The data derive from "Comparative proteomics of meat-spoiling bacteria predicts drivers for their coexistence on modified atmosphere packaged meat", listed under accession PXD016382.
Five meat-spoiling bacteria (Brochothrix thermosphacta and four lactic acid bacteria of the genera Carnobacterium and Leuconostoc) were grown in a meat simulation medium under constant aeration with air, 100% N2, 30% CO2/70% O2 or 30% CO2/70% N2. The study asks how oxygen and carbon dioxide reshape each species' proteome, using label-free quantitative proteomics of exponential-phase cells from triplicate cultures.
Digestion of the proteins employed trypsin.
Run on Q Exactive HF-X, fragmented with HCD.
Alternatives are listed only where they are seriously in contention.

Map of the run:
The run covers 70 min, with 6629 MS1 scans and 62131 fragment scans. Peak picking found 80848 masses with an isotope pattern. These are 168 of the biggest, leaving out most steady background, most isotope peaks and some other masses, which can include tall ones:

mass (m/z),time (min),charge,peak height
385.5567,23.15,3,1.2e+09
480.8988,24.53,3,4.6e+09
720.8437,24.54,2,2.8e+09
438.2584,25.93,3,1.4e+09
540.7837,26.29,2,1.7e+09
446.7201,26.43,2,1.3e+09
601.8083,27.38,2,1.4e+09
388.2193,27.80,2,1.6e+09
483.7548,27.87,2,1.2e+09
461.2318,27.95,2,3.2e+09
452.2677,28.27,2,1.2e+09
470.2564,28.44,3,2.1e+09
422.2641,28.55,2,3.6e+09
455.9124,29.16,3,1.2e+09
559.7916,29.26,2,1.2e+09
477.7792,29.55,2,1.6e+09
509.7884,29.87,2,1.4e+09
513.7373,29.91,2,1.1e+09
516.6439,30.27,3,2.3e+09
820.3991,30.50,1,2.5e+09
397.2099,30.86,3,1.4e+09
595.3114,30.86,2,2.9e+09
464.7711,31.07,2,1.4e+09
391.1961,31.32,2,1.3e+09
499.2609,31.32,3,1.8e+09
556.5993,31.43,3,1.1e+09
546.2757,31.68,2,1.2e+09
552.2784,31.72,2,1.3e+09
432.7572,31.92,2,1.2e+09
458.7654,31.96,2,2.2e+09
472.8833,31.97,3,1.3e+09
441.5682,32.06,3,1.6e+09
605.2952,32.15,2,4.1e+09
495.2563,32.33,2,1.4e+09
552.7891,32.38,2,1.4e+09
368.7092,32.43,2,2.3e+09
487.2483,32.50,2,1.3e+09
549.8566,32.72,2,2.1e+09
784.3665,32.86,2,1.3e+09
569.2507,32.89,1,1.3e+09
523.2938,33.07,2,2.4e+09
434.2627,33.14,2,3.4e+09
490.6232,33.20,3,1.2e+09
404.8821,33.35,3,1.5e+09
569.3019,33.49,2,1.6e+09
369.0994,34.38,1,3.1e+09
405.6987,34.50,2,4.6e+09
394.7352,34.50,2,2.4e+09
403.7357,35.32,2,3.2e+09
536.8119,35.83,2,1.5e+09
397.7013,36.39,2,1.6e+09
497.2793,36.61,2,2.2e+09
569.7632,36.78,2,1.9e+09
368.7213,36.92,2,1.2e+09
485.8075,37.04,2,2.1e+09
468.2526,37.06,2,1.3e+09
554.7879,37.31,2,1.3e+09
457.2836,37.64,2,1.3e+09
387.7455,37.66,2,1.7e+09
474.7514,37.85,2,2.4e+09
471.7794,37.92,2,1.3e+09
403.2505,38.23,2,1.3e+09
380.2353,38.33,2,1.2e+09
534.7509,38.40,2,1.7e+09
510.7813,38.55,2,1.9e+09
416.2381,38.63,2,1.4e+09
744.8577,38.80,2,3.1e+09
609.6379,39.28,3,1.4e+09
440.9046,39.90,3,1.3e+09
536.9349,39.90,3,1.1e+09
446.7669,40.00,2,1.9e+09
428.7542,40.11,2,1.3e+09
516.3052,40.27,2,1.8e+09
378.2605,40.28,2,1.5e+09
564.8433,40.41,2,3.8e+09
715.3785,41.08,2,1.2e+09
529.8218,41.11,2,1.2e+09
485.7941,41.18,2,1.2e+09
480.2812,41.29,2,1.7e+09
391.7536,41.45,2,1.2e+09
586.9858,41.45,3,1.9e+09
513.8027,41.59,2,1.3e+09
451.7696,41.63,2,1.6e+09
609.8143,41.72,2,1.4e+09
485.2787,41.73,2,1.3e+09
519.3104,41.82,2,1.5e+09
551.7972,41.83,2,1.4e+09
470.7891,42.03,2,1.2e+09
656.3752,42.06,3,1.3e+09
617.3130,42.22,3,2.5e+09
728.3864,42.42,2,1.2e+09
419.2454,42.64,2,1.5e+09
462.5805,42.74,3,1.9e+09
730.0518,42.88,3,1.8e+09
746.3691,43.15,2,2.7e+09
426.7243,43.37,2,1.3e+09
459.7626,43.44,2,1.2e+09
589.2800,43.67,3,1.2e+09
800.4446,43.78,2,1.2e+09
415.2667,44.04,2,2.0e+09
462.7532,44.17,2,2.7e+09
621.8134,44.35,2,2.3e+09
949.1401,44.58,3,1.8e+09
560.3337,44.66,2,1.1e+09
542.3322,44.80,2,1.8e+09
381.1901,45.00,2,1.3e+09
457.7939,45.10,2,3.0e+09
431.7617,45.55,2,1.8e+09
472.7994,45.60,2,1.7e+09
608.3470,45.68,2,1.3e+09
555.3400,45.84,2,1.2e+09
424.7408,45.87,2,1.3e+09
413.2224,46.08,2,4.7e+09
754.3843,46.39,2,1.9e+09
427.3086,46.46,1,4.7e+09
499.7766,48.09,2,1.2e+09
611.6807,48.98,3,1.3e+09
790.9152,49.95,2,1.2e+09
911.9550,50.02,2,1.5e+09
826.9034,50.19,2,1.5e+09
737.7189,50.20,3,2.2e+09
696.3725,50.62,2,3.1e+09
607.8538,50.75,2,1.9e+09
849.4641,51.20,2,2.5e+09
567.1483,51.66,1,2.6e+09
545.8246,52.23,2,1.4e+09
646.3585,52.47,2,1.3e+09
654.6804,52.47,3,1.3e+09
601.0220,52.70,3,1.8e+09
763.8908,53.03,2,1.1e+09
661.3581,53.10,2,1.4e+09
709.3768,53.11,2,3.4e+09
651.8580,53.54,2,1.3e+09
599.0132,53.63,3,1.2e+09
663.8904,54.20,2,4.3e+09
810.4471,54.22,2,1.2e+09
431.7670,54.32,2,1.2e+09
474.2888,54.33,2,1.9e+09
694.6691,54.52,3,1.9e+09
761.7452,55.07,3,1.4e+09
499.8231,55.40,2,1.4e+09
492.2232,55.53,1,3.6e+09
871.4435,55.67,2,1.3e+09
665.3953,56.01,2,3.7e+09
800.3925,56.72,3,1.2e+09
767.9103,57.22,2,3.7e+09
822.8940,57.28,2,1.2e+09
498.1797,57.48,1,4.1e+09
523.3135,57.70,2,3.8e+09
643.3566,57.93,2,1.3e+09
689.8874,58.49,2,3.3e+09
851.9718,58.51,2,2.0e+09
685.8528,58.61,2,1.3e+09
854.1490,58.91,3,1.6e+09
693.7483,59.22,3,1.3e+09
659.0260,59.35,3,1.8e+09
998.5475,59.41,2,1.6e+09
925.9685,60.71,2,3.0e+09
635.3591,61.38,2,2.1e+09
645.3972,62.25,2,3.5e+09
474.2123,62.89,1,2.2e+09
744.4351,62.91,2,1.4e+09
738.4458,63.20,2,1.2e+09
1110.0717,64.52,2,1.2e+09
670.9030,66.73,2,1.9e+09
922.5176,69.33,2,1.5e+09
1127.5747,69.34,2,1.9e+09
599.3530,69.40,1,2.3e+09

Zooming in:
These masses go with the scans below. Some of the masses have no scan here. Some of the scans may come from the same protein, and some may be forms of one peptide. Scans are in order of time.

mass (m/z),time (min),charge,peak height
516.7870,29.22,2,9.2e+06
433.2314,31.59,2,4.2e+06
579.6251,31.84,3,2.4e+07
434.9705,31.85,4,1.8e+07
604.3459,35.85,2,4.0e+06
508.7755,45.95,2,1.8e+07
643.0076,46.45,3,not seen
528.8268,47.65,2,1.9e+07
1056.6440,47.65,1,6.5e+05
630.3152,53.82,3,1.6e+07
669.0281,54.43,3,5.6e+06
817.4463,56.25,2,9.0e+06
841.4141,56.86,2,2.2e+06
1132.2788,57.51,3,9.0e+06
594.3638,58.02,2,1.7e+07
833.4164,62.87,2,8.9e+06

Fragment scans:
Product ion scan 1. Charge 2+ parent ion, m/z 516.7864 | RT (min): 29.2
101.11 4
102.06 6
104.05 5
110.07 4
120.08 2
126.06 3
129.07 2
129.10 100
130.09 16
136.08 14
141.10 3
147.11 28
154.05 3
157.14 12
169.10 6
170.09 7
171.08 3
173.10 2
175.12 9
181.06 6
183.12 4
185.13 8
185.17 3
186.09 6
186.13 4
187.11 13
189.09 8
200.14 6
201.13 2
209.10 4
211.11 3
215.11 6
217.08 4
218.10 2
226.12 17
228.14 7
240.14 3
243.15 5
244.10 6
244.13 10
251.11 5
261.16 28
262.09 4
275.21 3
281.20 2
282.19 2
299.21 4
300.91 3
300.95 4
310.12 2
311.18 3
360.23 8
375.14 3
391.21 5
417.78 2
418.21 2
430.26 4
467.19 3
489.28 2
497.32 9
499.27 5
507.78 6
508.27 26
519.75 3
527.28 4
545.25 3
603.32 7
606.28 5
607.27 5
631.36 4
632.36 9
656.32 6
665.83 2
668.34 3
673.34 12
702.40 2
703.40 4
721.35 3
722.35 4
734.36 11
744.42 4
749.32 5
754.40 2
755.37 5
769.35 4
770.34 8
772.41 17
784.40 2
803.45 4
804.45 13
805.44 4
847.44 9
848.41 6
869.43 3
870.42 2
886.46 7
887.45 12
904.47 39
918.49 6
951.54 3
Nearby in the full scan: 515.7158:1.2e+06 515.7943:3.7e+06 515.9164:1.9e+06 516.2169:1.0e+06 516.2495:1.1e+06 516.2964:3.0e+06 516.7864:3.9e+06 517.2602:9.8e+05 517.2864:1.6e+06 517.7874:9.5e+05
Call: KGLMNEVNK
Probability: 99%
From: D-alanine--D-alanyl carrier protein ligase (dltA, A0AAW9K4U0)
Annotation: 147.11 (y1); 261.16 (y2); 360.23 (y3); 489.28 (y4); 603.32 (y5); 734.36 (y6); 847.44 (y7); 904.47 (y8); 186.13 (b2); 299.21 (b3); 430.26 (b4); 673.34 (b6); 772.41 (b7); 886.46 (b8); 129.10 (y1-H2O); 130.09 (y1-NH3); 243.15 (y2-H2O); 244.13 (y2-NH3); 887.45 (y8-NH3); 169.10 (b2-NH3); 281.20 (b3-H2O); 282.19 (b3-NH3); 527.28 (b5-NH3); 656.32 (b6-NH3); 754.40 (b7-H2O); 869.43 (b8-NH3); 101.11 (a1); 744.42 (a7); 507.78 (prec-H2O^2); 508.27 (prec-NH3^2); 375.14 (int MNE); 102.06 (Imm-E); 104.05 (Imm-M)

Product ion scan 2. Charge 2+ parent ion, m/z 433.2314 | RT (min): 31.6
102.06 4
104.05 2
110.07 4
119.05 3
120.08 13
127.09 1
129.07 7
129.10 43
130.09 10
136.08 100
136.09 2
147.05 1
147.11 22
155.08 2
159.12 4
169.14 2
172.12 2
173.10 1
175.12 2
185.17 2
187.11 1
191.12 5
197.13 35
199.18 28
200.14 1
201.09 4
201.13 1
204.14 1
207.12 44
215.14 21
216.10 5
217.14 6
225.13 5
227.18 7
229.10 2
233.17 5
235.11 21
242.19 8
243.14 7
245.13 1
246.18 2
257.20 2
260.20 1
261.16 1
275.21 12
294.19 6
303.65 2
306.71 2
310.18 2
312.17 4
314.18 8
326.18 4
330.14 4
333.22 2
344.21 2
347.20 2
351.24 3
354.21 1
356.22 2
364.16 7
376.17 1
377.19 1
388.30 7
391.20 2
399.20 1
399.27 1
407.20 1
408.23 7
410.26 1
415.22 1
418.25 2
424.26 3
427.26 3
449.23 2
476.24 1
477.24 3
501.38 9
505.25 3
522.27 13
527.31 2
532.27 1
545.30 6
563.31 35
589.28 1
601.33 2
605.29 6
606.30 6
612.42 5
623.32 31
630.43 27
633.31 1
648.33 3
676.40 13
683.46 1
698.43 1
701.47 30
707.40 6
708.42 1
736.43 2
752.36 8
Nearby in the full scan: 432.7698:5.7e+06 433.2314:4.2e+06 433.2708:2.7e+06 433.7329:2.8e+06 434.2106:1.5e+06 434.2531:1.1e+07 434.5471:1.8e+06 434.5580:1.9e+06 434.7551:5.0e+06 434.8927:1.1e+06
Call: EITNNFK
Probability: 90%
From: D-alanine--D-alanyl carrier protein ligase (dltA, A0AAW9K4U0)
Annotation: 147.11 (y1); 294.19 (y2); 408.23 (y3); 522.27 (y4); 623.32 (y5); 312.17 (y5^2); 243.14 (b2); 129.10 (y1-H2O); 130.09 (y1-NH3); 391.20 (y3-NH3); 505.25 (y4-NH3); 606.30 (y5-NH3); 303.65 (y5-NH3^2); 225.13 (b2-H2O); 326.18 (b3-H2O); 102.06 (a1); 215.14 (a2); 330.14 (int TNN); 376.17 (int NNF); 120.08 (Imm-F)
Looks chimeric with: YAELLKK, charge 2, m/z 432.77; its peaks: 235.11 (b2); 275.21 (y2); 364.16 (b3); 388.30 (y3); 477.24 (b4); 501.38 (y4); 630.43 (y5); 701.47 (y6)

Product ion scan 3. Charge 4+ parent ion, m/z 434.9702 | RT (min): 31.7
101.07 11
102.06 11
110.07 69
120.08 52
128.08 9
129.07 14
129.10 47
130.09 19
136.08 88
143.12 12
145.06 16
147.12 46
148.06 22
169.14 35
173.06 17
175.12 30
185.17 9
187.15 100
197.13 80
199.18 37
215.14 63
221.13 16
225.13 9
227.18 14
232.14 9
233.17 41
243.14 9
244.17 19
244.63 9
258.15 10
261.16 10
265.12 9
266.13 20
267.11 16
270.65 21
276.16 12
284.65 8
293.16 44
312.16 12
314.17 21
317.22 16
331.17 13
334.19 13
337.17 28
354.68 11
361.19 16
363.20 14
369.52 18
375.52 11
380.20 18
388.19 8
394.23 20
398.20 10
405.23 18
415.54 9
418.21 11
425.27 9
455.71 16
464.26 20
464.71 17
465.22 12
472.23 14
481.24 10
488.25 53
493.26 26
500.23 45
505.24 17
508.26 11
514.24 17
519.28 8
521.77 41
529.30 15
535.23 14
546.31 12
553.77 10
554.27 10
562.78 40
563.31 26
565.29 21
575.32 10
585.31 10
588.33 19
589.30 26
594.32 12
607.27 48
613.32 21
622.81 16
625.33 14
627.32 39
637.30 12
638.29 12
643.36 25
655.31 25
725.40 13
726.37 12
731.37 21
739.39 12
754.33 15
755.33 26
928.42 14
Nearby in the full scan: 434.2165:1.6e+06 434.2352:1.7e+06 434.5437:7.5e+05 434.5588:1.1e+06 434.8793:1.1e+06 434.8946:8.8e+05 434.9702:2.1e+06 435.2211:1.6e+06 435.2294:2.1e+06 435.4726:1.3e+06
Call: AGHAYIPVDSHTPSER
Probability: 99%
From: D-alanine--D-alanyl carrier protein ligase (dltA, A0AAW9K4U0)
Annotation: 175.12 (y1); 488.25 (y4); 244.63 (y4^2); 589.30 (y5); 726.37 (y6); 928.42 (y8); 464.71 (y8^2); 562.78 (y10^2); 375.52 (y10^3); 129.07 (b2); 266.13 (b3); 337.17 (b4); 500.23 (b5); 613.32 (b6); 405.23 (b8^2); 354.68 (y6-H2O^2); 398.20 (y7-H2O^2); 455.71 (y8-H2O^2); 505.24 (y9-H2O^2); 553.77 (y10-H2O^2); 554.27 (y10-NH3^2); 101.07 (a2); 312.16 (int PVD); 637.30 (int PVDSHT); 102.06 (Imm-E); 110.07 (Imm-H); 136.08 (Imm-Y)

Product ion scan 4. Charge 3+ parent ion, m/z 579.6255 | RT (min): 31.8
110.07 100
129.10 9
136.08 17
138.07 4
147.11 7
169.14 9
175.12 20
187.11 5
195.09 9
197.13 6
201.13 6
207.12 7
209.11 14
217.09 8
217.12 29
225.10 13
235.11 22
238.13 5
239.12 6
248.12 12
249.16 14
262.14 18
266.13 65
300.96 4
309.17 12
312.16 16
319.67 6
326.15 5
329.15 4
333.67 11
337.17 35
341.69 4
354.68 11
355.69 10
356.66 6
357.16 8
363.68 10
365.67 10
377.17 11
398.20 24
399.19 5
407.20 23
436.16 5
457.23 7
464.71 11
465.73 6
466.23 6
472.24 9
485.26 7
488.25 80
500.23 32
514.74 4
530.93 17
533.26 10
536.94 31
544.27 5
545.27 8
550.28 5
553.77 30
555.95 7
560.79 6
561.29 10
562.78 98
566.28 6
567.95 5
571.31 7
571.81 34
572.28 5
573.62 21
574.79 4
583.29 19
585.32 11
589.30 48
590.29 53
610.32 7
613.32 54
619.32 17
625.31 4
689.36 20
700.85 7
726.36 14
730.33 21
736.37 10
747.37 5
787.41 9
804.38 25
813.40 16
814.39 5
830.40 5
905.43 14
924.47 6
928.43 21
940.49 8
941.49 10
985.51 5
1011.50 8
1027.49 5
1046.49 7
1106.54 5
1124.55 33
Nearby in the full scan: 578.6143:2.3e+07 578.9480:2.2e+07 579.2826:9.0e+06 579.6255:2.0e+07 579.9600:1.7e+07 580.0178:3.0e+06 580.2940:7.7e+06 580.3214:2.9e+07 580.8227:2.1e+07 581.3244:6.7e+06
Same neutral mass as scan 3, in a different charge state and at about the same time. The peaks in common include that scan's b6, y1, y4, y5, y6, y8, y8^2 and y10^2.
Call: AGHAYIPVDSHTPSER
Probability: 99%
From: D-alanine--D-alanyl carrier protein ligase (dltA, A0AAW9K4U0)
Annotation: 175.12 (y1); 488.25 (y4); 589.30 (y5); 726.36 (y6); 363.68 (y6^2); 813.40 (y7); 407.20 (y7^2); 928.43 (y8); 464.71 (y8^2); 1027.49 (y9); 1124.55 (y10); 562.78 (y10^2); 619.32 (y11^2); 700.85 (y12^2); 736.37 (y13^2); 536.94 (y14^3); 555.95 (y15^3); 266.13 (b3); 337.17 (b4); 500.23 (b5); 613.32 (b6); 355.69 (b7^2); 924.47 (b9); 1011.50 (b10); 574.79 (b11^2); 625.31 (b12^2); 572.28 (y5-NH3); 354.68 (y6-H2O^2); 398.20 (y7-H2O^2); 1106.54 (y10-H2O); 553.77 (y10-H2O^2); 610.32 (y11-H2O^2); 248.12 (b3-H2O); 238.13 (a3); 309.17 (a4); 472.24 (a5); 585.32 (a6); 573.62 (prec-H2O^3); 169.14 (int PV-CO); 195.09 (int GH); 197.13 (int PV); 207.12 (int AY-CO); 209.11 (int HA); 217.09 (int SE); 225.10 (int SH); 235.11 (int AY); 239.12 (int HT); 312.16 (int PVD); 326.15 (int SHT); 399.19 (int PVDS); 485.26 (int HAYI); 110.07 (Imm-H); 136.08 (Imm-Y)
Looks chimeric with: TTHTAAM(+15.99)VTDVGGVDDK, charge 3, m/z 578.61; its peaks: 147.11 (y1); 262.14 (y2); 377.17 (y3); 533.26 (y5); 583.29 (b6); 590.29 (y6); 689.36 (y7); 730.33 (b7); 804.38 (y8); 905.43 (y9)

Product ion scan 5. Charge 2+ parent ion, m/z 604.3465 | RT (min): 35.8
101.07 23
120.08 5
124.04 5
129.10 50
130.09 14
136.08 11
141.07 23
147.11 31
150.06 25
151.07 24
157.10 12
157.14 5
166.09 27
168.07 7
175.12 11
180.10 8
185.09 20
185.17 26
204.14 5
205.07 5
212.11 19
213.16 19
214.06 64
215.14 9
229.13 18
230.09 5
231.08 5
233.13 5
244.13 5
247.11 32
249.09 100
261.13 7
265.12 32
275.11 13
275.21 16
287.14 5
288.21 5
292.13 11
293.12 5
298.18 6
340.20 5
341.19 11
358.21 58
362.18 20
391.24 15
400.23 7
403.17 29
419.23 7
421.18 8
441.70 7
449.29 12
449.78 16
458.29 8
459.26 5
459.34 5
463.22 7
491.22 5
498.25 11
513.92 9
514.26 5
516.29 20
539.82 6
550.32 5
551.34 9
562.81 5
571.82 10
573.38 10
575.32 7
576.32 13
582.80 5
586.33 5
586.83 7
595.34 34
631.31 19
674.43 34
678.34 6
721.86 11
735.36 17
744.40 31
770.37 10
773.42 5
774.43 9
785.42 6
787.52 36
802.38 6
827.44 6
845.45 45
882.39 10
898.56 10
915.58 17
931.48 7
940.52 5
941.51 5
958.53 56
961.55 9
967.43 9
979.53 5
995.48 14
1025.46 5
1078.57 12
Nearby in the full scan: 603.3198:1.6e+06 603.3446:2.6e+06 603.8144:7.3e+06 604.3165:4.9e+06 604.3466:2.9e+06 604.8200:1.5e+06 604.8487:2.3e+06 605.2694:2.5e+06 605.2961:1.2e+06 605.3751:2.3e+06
Call: EYQLTNAIKK
Probability: 99%
From: D-alanine--D-alanyl carrier protein ligase (dltA, A0AAW9K4U0)
Annotation: 147.11 (y1); 275.21 (y2); 459.34 (y4); 573.38 (y5); 674.43 (y6); 787.52 (y7); 915.58 (y8); 458.29 (y8^2); 539.82 (y9^2); 293.12 (b2); 421.18 (b3); 129.10 (y1-H2O); 130.09 (y1-NH3); 898.56 (y8-NH3); 449.29 (y8-H2O^2); 449.78 (y8-NH3^2); 275.11 (b2-H2O); 403.17 (b3-H2O); 802.38 (b7-H2O); 265.12 (a2); 595.34 (prec-H2O^2); 287.14 (int TNA); 400.23 (int LTNA); 101.07 (Imm-Q); 136.08 (Imm-Y)

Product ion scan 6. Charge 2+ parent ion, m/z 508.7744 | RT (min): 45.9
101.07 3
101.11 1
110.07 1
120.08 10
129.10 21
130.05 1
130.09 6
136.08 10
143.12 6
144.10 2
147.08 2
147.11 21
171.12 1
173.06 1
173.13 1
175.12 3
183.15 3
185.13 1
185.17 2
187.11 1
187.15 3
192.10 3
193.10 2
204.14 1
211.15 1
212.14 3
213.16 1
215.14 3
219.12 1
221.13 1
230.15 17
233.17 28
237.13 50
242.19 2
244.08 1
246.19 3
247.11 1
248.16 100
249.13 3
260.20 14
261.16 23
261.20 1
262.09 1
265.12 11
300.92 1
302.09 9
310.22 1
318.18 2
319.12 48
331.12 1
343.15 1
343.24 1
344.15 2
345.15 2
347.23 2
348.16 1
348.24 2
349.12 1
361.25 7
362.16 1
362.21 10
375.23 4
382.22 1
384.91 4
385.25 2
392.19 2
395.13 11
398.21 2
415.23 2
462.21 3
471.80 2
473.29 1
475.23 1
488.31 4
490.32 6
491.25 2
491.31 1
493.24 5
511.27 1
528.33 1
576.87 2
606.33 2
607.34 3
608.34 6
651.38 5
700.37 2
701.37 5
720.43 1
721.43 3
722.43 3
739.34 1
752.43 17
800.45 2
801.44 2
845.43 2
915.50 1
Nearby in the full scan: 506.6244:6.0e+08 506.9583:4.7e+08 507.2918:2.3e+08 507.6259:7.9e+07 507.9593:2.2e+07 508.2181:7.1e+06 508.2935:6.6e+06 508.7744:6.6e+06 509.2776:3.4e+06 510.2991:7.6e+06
Call: TYTYLDLK
Probability: 99%
From: D-alanine--D-alanyl carrier protein ligase (dltA, A0AAW9K4U0)
Annotation: 147.11 (y1); 260.20 (y2); 375.23 (y3); 488.31 (y4); 651.38 (y5); 752.43 (y6); 915.50 (y7); 265.12 (b2); 129.10 (y1-H2O); 130.09 (y1-NH3); 242.19 (y2-H2O); 247.11 (b2-H2O); 348.16 (b3-H2O); 739.34 (b6-H2O); 237.13 (a2); 392.19 (int YLD); 493.24 (int TYLD); 101.11 (Imm-K); 136.08 (Imm-Y)

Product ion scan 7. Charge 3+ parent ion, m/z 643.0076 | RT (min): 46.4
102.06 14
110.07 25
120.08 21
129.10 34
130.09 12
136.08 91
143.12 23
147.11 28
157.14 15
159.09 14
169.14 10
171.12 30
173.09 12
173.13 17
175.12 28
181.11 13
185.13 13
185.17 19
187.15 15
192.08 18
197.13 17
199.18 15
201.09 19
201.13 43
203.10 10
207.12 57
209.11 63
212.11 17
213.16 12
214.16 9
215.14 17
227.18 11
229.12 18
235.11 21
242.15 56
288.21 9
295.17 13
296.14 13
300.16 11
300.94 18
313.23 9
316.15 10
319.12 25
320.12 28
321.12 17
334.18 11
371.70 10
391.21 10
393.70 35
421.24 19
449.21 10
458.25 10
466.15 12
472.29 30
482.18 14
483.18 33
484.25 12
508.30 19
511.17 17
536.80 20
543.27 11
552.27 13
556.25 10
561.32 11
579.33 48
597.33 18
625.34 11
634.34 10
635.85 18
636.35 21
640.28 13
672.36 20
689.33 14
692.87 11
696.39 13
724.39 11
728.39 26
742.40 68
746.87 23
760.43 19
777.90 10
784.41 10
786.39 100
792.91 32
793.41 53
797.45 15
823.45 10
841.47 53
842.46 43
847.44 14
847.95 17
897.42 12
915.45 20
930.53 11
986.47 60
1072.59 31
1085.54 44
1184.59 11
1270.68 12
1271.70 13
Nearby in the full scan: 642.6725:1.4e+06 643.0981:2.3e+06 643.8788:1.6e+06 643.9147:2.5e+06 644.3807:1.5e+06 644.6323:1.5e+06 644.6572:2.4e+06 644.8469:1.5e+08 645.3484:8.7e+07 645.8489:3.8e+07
Call: AHSLVAYVVAEPHEFEK with an M+1 precursor
Probability: 99%
From: D-alanine--D-alanyl carrier protein ligase (dltA, A0AAW9K4U0)
Annotation: 147.11 (y1); 552.27 (y4); 689.33 (y5); 786.39 (y6); 393.70 (y6^2); 986.47 (y8); 1085.54 (y9); 543.27 (y9^2); 209.11 (b2); 296.14 (b3); 508.30 (b5); 579.33 (b6); 742.40 (b7); 371.70 (b7^2); 841.47 (b8); 421.24 (b8^2); 129.10 (y1-H2O); 130.09 (y1-NH3); 897.42 (y7-H2O); 449.21 (y7-H2O^2); 391.21 (b4-H2O); 561.32 (b6-H2O); 724.39 (b7-H2O); 823.45 (b8-H2O); 181.11 (a2); 300.16 (int VAE); 334.18 (int VAY); 640.28 (int PHEFE); 102.06 (Imm-E); 110.07 (Imm-H); 120.08 (Imm-F); 136.08 (Imm-Y)

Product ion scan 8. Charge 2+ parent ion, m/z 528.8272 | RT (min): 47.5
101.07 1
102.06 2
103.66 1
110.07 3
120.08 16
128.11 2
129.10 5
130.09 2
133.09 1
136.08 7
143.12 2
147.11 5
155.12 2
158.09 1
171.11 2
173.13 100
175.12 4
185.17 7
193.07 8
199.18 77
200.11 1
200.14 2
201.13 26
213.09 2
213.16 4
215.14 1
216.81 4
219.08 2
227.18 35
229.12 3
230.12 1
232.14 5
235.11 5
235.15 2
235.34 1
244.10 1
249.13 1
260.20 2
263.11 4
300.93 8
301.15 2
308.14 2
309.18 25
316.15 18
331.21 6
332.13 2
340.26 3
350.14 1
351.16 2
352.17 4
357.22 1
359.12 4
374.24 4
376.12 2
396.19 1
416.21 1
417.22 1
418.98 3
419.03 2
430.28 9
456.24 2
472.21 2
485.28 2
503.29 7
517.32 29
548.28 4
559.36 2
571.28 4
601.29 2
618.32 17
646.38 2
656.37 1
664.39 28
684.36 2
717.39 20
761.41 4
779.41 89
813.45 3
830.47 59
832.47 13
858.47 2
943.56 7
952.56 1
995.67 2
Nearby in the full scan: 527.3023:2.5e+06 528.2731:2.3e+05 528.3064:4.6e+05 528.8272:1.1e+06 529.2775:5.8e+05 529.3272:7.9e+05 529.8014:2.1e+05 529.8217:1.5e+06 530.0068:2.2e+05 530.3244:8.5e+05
Call: IILVDENLK
Probability: 99%
From: D-alanine--D-alanyl carrier protein ligase (dltA, A0AAW9K4U0)
Annotation: 147.11 (y1); 260.20 (y2); 374.24 (y3); 503.29 (y4); 618.32 (y5); 717.39 (y6); 830.47 (y7); 943.56 (y8); 227.18 (b2); 340.26 (b3); 129.10 (y1-H2O); 130.09 (y1-NH3); 357.22 (y3-NH3); 485.28 (y4-H2O); 601.29 (y5-NH3); 813.45 (y7-NH3); 199.18 (a2); 185.17 (int LV-CO); 213.16 (int LV); 244.10 (int EN); 359.12 (int DEN); 472.21 (int DENL); 102.06 (Imm-E)

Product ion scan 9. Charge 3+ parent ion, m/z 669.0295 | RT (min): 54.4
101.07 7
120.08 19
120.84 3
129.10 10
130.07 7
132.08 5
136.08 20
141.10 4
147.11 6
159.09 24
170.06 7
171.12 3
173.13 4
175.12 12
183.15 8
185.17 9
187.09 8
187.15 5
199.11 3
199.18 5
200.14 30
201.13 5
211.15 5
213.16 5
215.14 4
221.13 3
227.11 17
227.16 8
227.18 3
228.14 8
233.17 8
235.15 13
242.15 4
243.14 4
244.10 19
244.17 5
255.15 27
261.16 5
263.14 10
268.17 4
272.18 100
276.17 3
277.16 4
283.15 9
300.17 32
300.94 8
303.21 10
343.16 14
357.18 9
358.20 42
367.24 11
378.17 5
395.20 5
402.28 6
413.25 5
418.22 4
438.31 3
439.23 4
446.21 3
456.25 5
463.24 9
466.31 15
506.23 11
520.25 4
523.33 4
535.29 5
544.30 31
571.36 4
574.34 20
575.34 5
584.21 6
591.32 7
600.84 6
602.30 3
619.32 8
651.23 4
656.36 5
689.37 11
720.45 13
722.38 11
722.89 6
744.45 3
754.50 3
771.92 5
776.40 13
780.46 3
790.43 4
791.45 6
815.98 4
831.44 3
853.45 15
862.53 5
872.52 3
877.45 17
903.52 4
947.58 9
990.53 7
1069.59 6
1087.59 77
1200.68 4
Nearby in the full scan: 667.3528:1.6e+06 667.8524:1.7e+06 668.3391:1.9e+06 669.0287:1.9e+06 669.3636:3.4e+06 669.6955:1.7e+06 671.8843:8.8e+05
Call: WIYVDQLPLTSN(+0.98)GKVDR
Probability: 99%
From: D-alanine--D-alanyl carrier protein ligase (dltA, A0AAW9K4U0)
Annotation: 175.12 (y1); 574.34 (y5); 689.37 (y6); 776.40 (y7); 877.45 (y8); 439.23 (y8^2); 990.53 (y9); 1087.59 (y10); 544.30 (y10^2); 1200.68 (y11); 600.84 (y11^2); 771.92 (y14^2); 853.45 (y15^2); 300.17 (b2); 463.24 (b3); 535.29 (y10-H2O^2); 656.36 (y12-NH3^2); 272.18 (a2); 183.15 (int LP-CO); 187.15 (int LT-CO); 211.15 (int LP); 215.14 (int LT); 235.15 (int YV-CO); 242.15 (int QL); 244.10 (int DQ); 263.14 (int YV); 277.16 (int IY); 343.16 (int VDQ); 357.18 (int DQL); 378.17 (int YVD); 456.25 (int VDQL); 506.23 (int YVDQ); 101.07 (Imm-Q); 136.08 (Imm-Y); 159.09 (Imm-W)

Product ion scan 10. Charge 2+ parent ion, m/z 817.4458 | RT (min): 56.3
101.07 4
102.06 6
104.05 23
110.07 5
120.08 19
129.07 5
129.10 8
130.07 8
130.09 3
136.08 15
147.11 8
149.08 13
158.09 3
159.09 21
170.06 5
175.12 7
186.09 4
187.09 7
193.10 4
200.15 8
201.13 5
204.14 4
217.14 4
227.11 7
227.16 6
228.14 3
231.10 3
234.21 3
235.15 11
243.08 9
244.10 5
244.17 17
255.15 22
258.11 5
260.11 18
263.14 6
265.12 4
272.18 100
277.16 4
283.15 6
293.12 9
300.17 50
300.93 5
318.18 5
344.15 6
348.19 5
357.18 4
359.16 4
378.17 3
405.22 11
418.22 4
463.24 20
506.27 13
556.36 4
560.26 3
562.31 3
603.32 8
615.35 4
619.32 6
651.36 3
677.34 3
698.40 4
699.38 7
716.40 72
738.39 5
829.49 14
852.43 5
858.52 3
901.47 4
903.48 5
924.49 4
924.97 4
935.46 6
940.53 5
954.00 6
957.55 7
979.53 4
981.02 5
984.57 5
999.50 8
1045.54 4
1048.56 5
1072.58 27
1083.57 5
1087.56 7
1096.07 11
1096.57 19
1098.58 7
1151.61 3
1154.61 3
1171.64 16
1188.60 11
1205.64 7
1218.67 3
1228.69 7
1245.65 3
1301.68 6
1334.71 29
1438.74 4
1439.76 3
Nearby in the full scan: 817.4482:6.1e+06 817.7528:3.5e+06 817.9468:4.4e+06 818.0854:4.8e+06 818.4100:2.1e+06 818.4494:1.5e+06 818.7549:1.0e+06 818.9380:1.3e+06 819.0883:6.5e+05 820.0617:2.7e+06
Relative to scan 9, this peptide measures about 371.19 Da lighter. Recurring here: scan 9's b2 and b3. Shifted by that mass: that scan's y6 to 318.18 (y3 here), y7 to 405.22 (y4 here), y8 to 506.27 (y5 here), y10 to 716.40 (y7 here), y11 to 829.49 (y8 here).
Call: WIYVDQLPLTSNGK
Probability: 99%
From: D-alanine--D-alanyl carrier protein ligase (dltA, A0AAW9K4U0)
Annotation: 147.11 (y1); 204.14 (y2); 318.18 (y3); 405.22 (y4); 506.27 (y5); 716.40 (y7); 829.49 (y8); 957.55 (y9); 1072.58 (y10); 1171.64 (y11); 1334.71 (y12); 300.17 (b2); 463.24 (b3); 562.31 (b4); 677.34 (b5); 129.10 (y1-H2O); 130.09 (y1-NH3); 698.40 (y7-H2O); 699.38 (y7-NH3); 940.53 (y9-NH3); 1154.61 (y11-NH3); 272.18 (a2); 235.15 (int YV-CO); 244.10 (int DQ); 263.14 (int YV); 277.16 (int IY); 357.18 (int DQL); 378.17 (int YVD); 101.07 (Imm-Q); 136.08 (Imm-Y); 159.09 (Imm-W)

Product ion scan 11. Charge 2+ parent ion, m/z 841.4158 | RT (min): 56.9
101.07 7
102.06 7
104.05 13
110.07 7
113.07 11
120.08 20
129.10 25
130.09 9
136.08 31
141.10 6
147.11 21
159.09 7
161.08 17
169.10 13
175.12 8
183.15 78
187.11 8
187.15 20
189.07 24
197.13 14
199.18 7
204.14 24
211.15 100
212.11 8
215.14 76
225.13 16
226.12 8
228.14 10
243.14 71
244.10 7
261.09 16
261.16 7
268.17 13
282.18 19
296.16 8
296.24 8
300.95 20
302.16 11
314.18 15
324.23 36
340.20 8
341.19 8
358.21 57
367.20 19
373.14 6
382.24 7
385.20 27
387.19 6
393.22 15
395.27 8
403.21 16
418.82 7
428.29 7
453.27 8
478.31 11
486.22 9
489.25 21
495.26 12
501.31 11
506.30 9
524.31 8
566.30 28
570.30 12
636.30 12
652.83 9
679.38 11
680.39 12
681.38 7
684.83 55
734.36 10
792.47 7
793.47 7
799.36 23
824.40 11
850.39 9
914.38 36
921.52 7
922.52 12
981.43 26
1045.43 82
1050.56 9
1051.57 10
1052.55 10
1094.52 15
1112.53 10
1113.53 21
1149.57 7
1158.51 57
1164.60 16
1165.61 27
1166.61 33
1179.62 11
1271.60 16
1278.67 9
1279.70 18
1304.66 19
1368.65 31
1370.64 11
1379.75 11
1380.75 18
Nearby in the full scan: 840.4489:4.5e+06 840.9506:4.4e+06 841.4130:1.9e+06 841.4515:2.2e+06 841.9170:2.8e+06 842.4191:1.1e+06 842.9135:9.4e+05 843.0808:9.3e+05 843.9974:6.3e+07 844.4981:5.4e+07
Call: ELAPLIMDYM(+15.99)MPNK
Probability: 95%
From: D-alanine--D-alanyl carrier protein ligase (dltA, A0AAW9K4U0)
Annotation: 147.11 (y1); 261.16 (y2); 358.21 (y3); 489.25 (y4); 636.30 (y5); 799.36 (y6); 914.38 (y7); 1045.43 (y8); 1158.51 (y9); 1271.60 (y10); 1368.65 (y11); 684.83 (y11^2); 243.14 (b2); 314.18 (b3); 524.31 (b5); 129.10 (y1-H2O); 130.09 (y1-NH3); 340.20 (y3-H2O); 341.19 (y3-NH3); 850.39 (y7-CH4SO); 981.43 (y8-CH4SO); 1094.52 (y9-CH4SO); 1304.66 (y11-CH4SO); 652.83 (y11-CH4SO^2); 225.13 (b2-H2O); 296.16 (b3-H2O); 393.22 (b4-H2O); 506.30 (b5-H2O); 102.06 (a1); 215.14 (a2); 282.18 (int LAP); 324.23 (int PLI); 395.27 (int LAPL); 570.30 (int PLIMD); 104.05 (Imm-M); 136.08 (Imm-Y)
Looks chimeric with: GMLTINEELIAQYGK, charge 2, m/z 840.45; its peaks: 189.07 (b2); 204.14 (y2); 302.16 (b3); 367.20 (y3); 403.21 (b4); 495.26 (y4); 566.30 (y5); 679.38 (y6); 792.47 (y7); 921.52 (y8); 1050.56 (y9); 1164.60 (y10)

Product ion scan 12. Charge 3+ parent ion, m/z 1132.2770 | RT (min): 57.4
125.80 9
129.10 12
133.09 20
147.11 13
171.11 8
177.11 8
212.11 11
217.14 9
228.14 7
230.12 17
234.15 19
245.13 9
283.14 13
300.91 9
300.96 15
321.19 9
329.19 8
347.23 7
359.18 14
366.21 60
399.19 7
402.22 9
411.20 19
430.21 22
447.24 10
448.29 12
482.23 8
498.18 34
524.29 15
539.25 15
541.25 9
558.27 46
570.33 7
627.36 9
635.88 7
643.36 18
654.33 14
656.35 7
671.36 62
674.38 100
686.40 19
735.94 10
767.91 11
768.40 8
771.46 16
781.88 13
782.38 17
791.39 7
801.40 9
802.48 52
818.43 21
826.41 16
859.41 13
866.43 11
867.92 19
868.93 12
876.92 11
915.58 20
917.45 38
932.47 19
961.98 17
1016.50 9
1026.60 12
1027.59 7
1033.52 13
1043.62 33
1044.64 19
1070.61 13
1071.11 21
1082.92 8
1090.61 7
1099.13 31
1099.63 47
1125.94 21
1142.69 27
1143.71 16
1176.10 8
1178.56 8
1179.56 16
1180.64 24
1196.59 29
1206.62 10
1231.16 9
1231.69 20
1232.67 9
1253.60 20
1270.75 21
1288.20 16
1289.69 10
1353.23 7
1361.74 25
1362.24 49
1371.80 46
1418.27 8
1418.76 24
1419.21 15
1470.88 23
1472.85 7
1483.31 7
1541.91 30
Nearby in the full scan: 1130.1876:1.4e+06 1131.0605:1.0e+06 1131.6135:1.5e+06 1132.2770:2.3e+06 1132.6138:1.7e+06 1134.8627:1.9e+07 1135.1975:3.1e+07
Call: FPNAQIFNTYGPTEATVAVTQVQIKPETLSK with an M+2 precursor
Probability: 90%
Other possibilities: PFNAQIFNTYGPTEATVAVTQVQIKPETLSK with an M+2 precursor (prob. 10%)
The order of two neighbouring residues is in doubt.
From: D-alanine--D-alanyl carrier protein ligase (dltA, A0AAW9K4U0)
Annotation, taking the likeliest candidate: 147.11 (y1); 234.15 (y2); 347.23 (y3); 448.29 (y4); 674.38 (y6); 802.48 (y7); 1043.62 (y9); 1142.69 (y10); 1270.75 (y11); 635.88 (y11^2); 1371.80 (y12); 686.40 (y12^2); 1470.88 (y13); 735.94 (y13^2); 1541.91 (y14); 771.46 (y14^2); 1070.61 (y20^2); 1099.13 (y21^2); 1180.64 (y22^2); 1231.16 (y23^2); 1288.20 (y24^2); 1361.74 (y25^2); 1418.27 (y26^2); 245.13 (b2); 359.18 (b3); 430.21 (b4); 558.27 (b5); 671.36 (b6); 818.43 (b7); 932.47 (b8); 1033.52 (b9); 1196.59 (b10); 1253.60 (b11); 129.10 (y1-H2O); 329.19 (y6-NH3^2); 1026.60 (y9-NH3); 627.36 (y11-NH3^2); 1090.61 (y21-NH3^2); 1353.23 (y25-NH3^2); 541.25 (b5-NH3); 654.33 (b6-NH3); 801.40 (b7-NH3); 1016.50 (b9-NH3); 1178.56 (b10-H2O); 1179.56 (b10-NH3); 217.14 (a2); 402.22 (a4); 643.36 (a6); 1125.94 (prec-NH3^3); 171.11 (int VA); 212.11 (int PN); 228.14 (int QV); 230.12 (int TQ); 283.14 (int PNA); 399.19 (int PTEA); 411.20 (int PNAQ); 524.29 (int PNAQI); 1071.11 (y20^2 iso1); 1099.63 (y21^2 iso1); 1362.24 (y25^2 iso1); 1418.76 (y26^2 iso1)

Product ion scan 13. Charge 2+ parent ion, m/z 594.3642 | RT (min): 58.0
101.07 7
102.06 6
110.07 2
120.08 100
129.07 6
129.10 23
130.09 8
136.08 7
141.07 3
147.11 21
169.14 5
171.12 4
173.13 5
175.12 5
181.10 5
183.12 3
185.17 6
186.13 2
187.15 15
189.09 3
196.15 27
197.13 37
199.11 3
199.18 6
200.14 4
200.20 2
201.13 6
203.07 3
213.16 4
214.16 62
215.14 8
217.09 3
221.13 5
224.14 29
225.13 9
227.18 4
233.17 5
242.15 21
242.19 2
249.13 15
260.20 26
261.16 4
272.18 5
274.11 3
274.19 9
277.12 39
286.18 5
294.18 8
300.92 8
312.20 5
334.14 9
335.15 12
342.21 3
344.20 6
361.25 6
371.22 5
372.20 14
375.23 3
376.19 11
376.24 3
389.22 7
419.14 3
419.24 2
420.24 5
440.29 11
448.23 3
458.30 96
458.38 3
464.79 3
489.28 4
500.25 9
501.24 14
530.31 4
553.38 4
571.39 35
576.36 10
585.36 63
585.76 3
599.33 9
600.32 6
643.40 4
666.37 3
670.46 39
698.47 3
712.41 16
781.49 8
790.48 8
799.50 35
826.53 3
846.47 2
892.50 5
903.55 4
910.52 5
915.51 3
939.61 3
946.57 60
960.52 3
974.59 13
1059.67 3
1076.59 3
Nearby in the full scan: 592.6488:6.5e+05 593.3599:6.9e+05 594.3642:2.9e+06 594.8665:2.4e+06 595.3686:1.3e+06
Call: QLFEVLPTLK
Probability: 99%
From: D-alanine--D-alanyl carrier protein ligase (dltA, A0AAW9K4U0)
Annotation: 147.11 (y1); 260.20 (y2); 361.25 (y3); 458.30 (y4); 571.39 (y5); 670.46 (y6); 799.50 (y7); 946.57 (y8); 242.15 (b2); 389.22 (b3); 129.10 (y1-H2O); 130.09 (y1-NH3); 242.19 (y2-H2O); 440.29 (y4-H2O); 553.38 (y5-H2O); 781.49 (y7-H2O); 464.79 (y8-H2O^2); 224.14 (b2-H2O); 225.13 (b2-NH3); 371.22 (b3-H2O); 372.20 (b3-NH3); 500.25 (b4-H2O); 501.24 (b4-NH3); 599.33 (b5-H2O); 712.41 (b6-H2O); 910.52 (b8-H2O); 101.07 (a1); 214.16 (a2); 585.36 (prec-H2O^2); 171.12 (int PT-CO); 181.10 (int PT-H2O); 185.17 (int VL-CO); 199.11 (int PT); 213.16 (int VL); 233.17 (int LF-CO); 249.13 (int FE-CO); 261.16 (int LF); 277.12 (int FE); 294.18 (int LPT-H2O); 312.20 (int LPT); 342.21 (int EVL); 376.19 (int FEV); 489.28 (int LFEV); 102.06 (Imm-E); 120.08 (Imm-F)
Looks chimeric with: TIALFINQIR, charge 2, m/z 594.87; its peaks: 175.12 (y1); 215.14 (b2); 286.18 (b3); 530.31 (y4); 643.40 (y5); 903.55 (y7); 974.59 (y8)

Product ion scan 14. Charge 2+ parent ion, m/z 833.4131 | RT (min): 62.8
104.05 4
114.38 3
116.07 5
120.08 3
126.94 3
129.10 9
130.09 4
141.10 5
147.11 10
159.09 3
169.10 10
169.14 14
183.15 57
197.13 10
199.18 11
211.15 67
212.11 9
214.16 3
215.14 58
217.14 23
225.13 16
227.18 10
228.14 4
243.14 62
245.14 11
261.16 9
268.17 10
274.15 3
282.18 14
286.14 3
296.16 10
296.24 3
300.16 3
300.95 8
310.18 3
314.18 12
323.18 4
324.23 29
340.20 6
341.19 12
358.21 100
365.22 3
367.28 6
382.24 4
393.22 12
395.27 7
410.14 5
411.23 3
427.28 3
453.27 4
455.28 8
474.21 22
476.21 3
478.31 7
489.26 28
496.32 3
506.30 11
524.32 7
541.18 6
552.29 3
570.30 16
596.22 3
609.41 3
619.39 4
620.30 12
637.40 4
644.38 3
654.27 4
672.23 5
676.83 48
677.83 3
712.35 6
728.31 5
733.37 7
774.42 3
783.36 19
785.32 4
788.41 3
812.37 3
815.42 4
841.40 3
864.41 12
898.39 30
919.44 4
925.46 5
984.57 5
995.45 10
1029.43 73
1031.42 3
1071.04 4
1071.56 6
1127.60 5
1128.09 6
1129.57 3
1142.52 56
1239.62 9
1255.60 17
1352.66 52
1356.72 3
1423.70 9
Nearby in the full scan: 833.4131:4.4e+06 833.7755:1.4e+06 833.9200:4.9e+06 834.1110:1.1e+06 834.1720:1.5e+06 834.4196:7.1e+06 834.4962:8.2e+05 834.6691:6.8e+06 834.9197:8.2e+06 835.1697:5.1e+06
Against scan 11, the neutral mass is about 16.01 Da lighter. The peaks in common include that scan's b2, b3, b5, y1, y2, y3 and y4. Shifted by that mass: scan 11's y5 to 620.30, y6 to 783.36, y7 to 898.39, y8 to 1029.43, y9 to 1142.52.
Call: ELAPLIMDYMMPNK
Probability: 90%
From: D-alanine--D-alanyl carrier protein ligase (dltA, A0AAW9K4U0)
Annotation: 147.11 (y1); 261.16 (y2); 358.21 (y3); 489.26 (y4); 620.30 (y5); 783.36 (y6); 898.39 (y7); 1029.43 (y8); 1142.52 (y9); 1255.60 (y10); 1352.66 (y11); 676.83 (y11^2); 1423.70 (y12); 712.35 (y12^2); 243.14 (b2); 314.18 (b3); 411.23 (b4); 524.32 (b5); 637.40 (b6); 129.10 (y1-H2O); 130.09 (y1-NH3); 340.20 (y3-H2O); 341.19 (y3-NH3); 225.13 (b2-H2O); 296.16 (b3-H2O); 393.22 (b4-H2O); 506.30 (b5-H2O); 619.39 (b6-H2O); 215.14 (a2); 496.32 (a5); 609.41 (a6); 141.10 (int AP-CO); 169.10 (int AP); 183.15 (int PL-CO); 199.18 (int LI-CO); 211.15 (int PL); 212.11 (int PN); 217.14 (int IM-CO); 227.18 (int LI); 245.14 (int IM); 282.18 (int LAP); 324.23 (int PLI); 395.27 (int LAPL); 410.14 (int MDY); 541.18 (int MDYM); 570.30 (int PLIMD); 733.37 (int PLIMDY); 104.05 (Imm-M)

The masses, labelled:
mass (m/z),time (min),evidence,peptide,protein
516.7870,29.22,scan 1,KGLMNEVNK,dltA
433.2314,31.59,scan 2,EITNNFK,dltA
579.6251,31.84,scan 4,AGHAYIPVDSHTPSER,dltA
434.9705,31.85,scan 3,AGHAYIPVDSHTPSER,dltA
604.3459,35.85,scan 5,EYQLTNAIKK,dltA
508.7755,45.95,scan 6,TYTYLDLK,dltA
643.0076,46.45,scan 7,AHSLVAYVVAEPHEFEK with an M+1 precursor,dltA
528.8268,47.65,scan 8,IILVDENLK,dltA
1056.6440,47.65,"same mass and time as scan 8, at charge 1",IILVDENLK,dltA
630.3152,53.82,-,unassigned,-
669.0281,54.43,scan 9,WIYVDQLPLTSN(+0.98)GKVDR,dltA
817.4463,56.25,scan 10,WIYVDQLPLTSNGK,dltA
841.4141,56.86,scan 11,ELAPLIMDYM(+15.99)MPNK,dltA
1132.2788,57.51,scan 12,FPNAQIFNTYGPTEATVAVTQVQIKPETLSK with an M+2 precursor,dltA
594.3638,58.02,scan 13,QLFEVLPTLK,dltA
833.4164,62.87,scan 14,ELAPLIMDYMMPNK,dltA

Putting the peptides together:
- Scans 1, 2, 3, 4, 5, 6, 7, 8, 9, 10, 11, 12, 13 and 14: 12 peptides of D-alanine--D-alanyl carrier protein ligase (dltA, A0AAW9K4U0). These scans cover residues 28-35, 76-91, 222-238, 288-318, 333-341 and 441-507 of its 507 residues.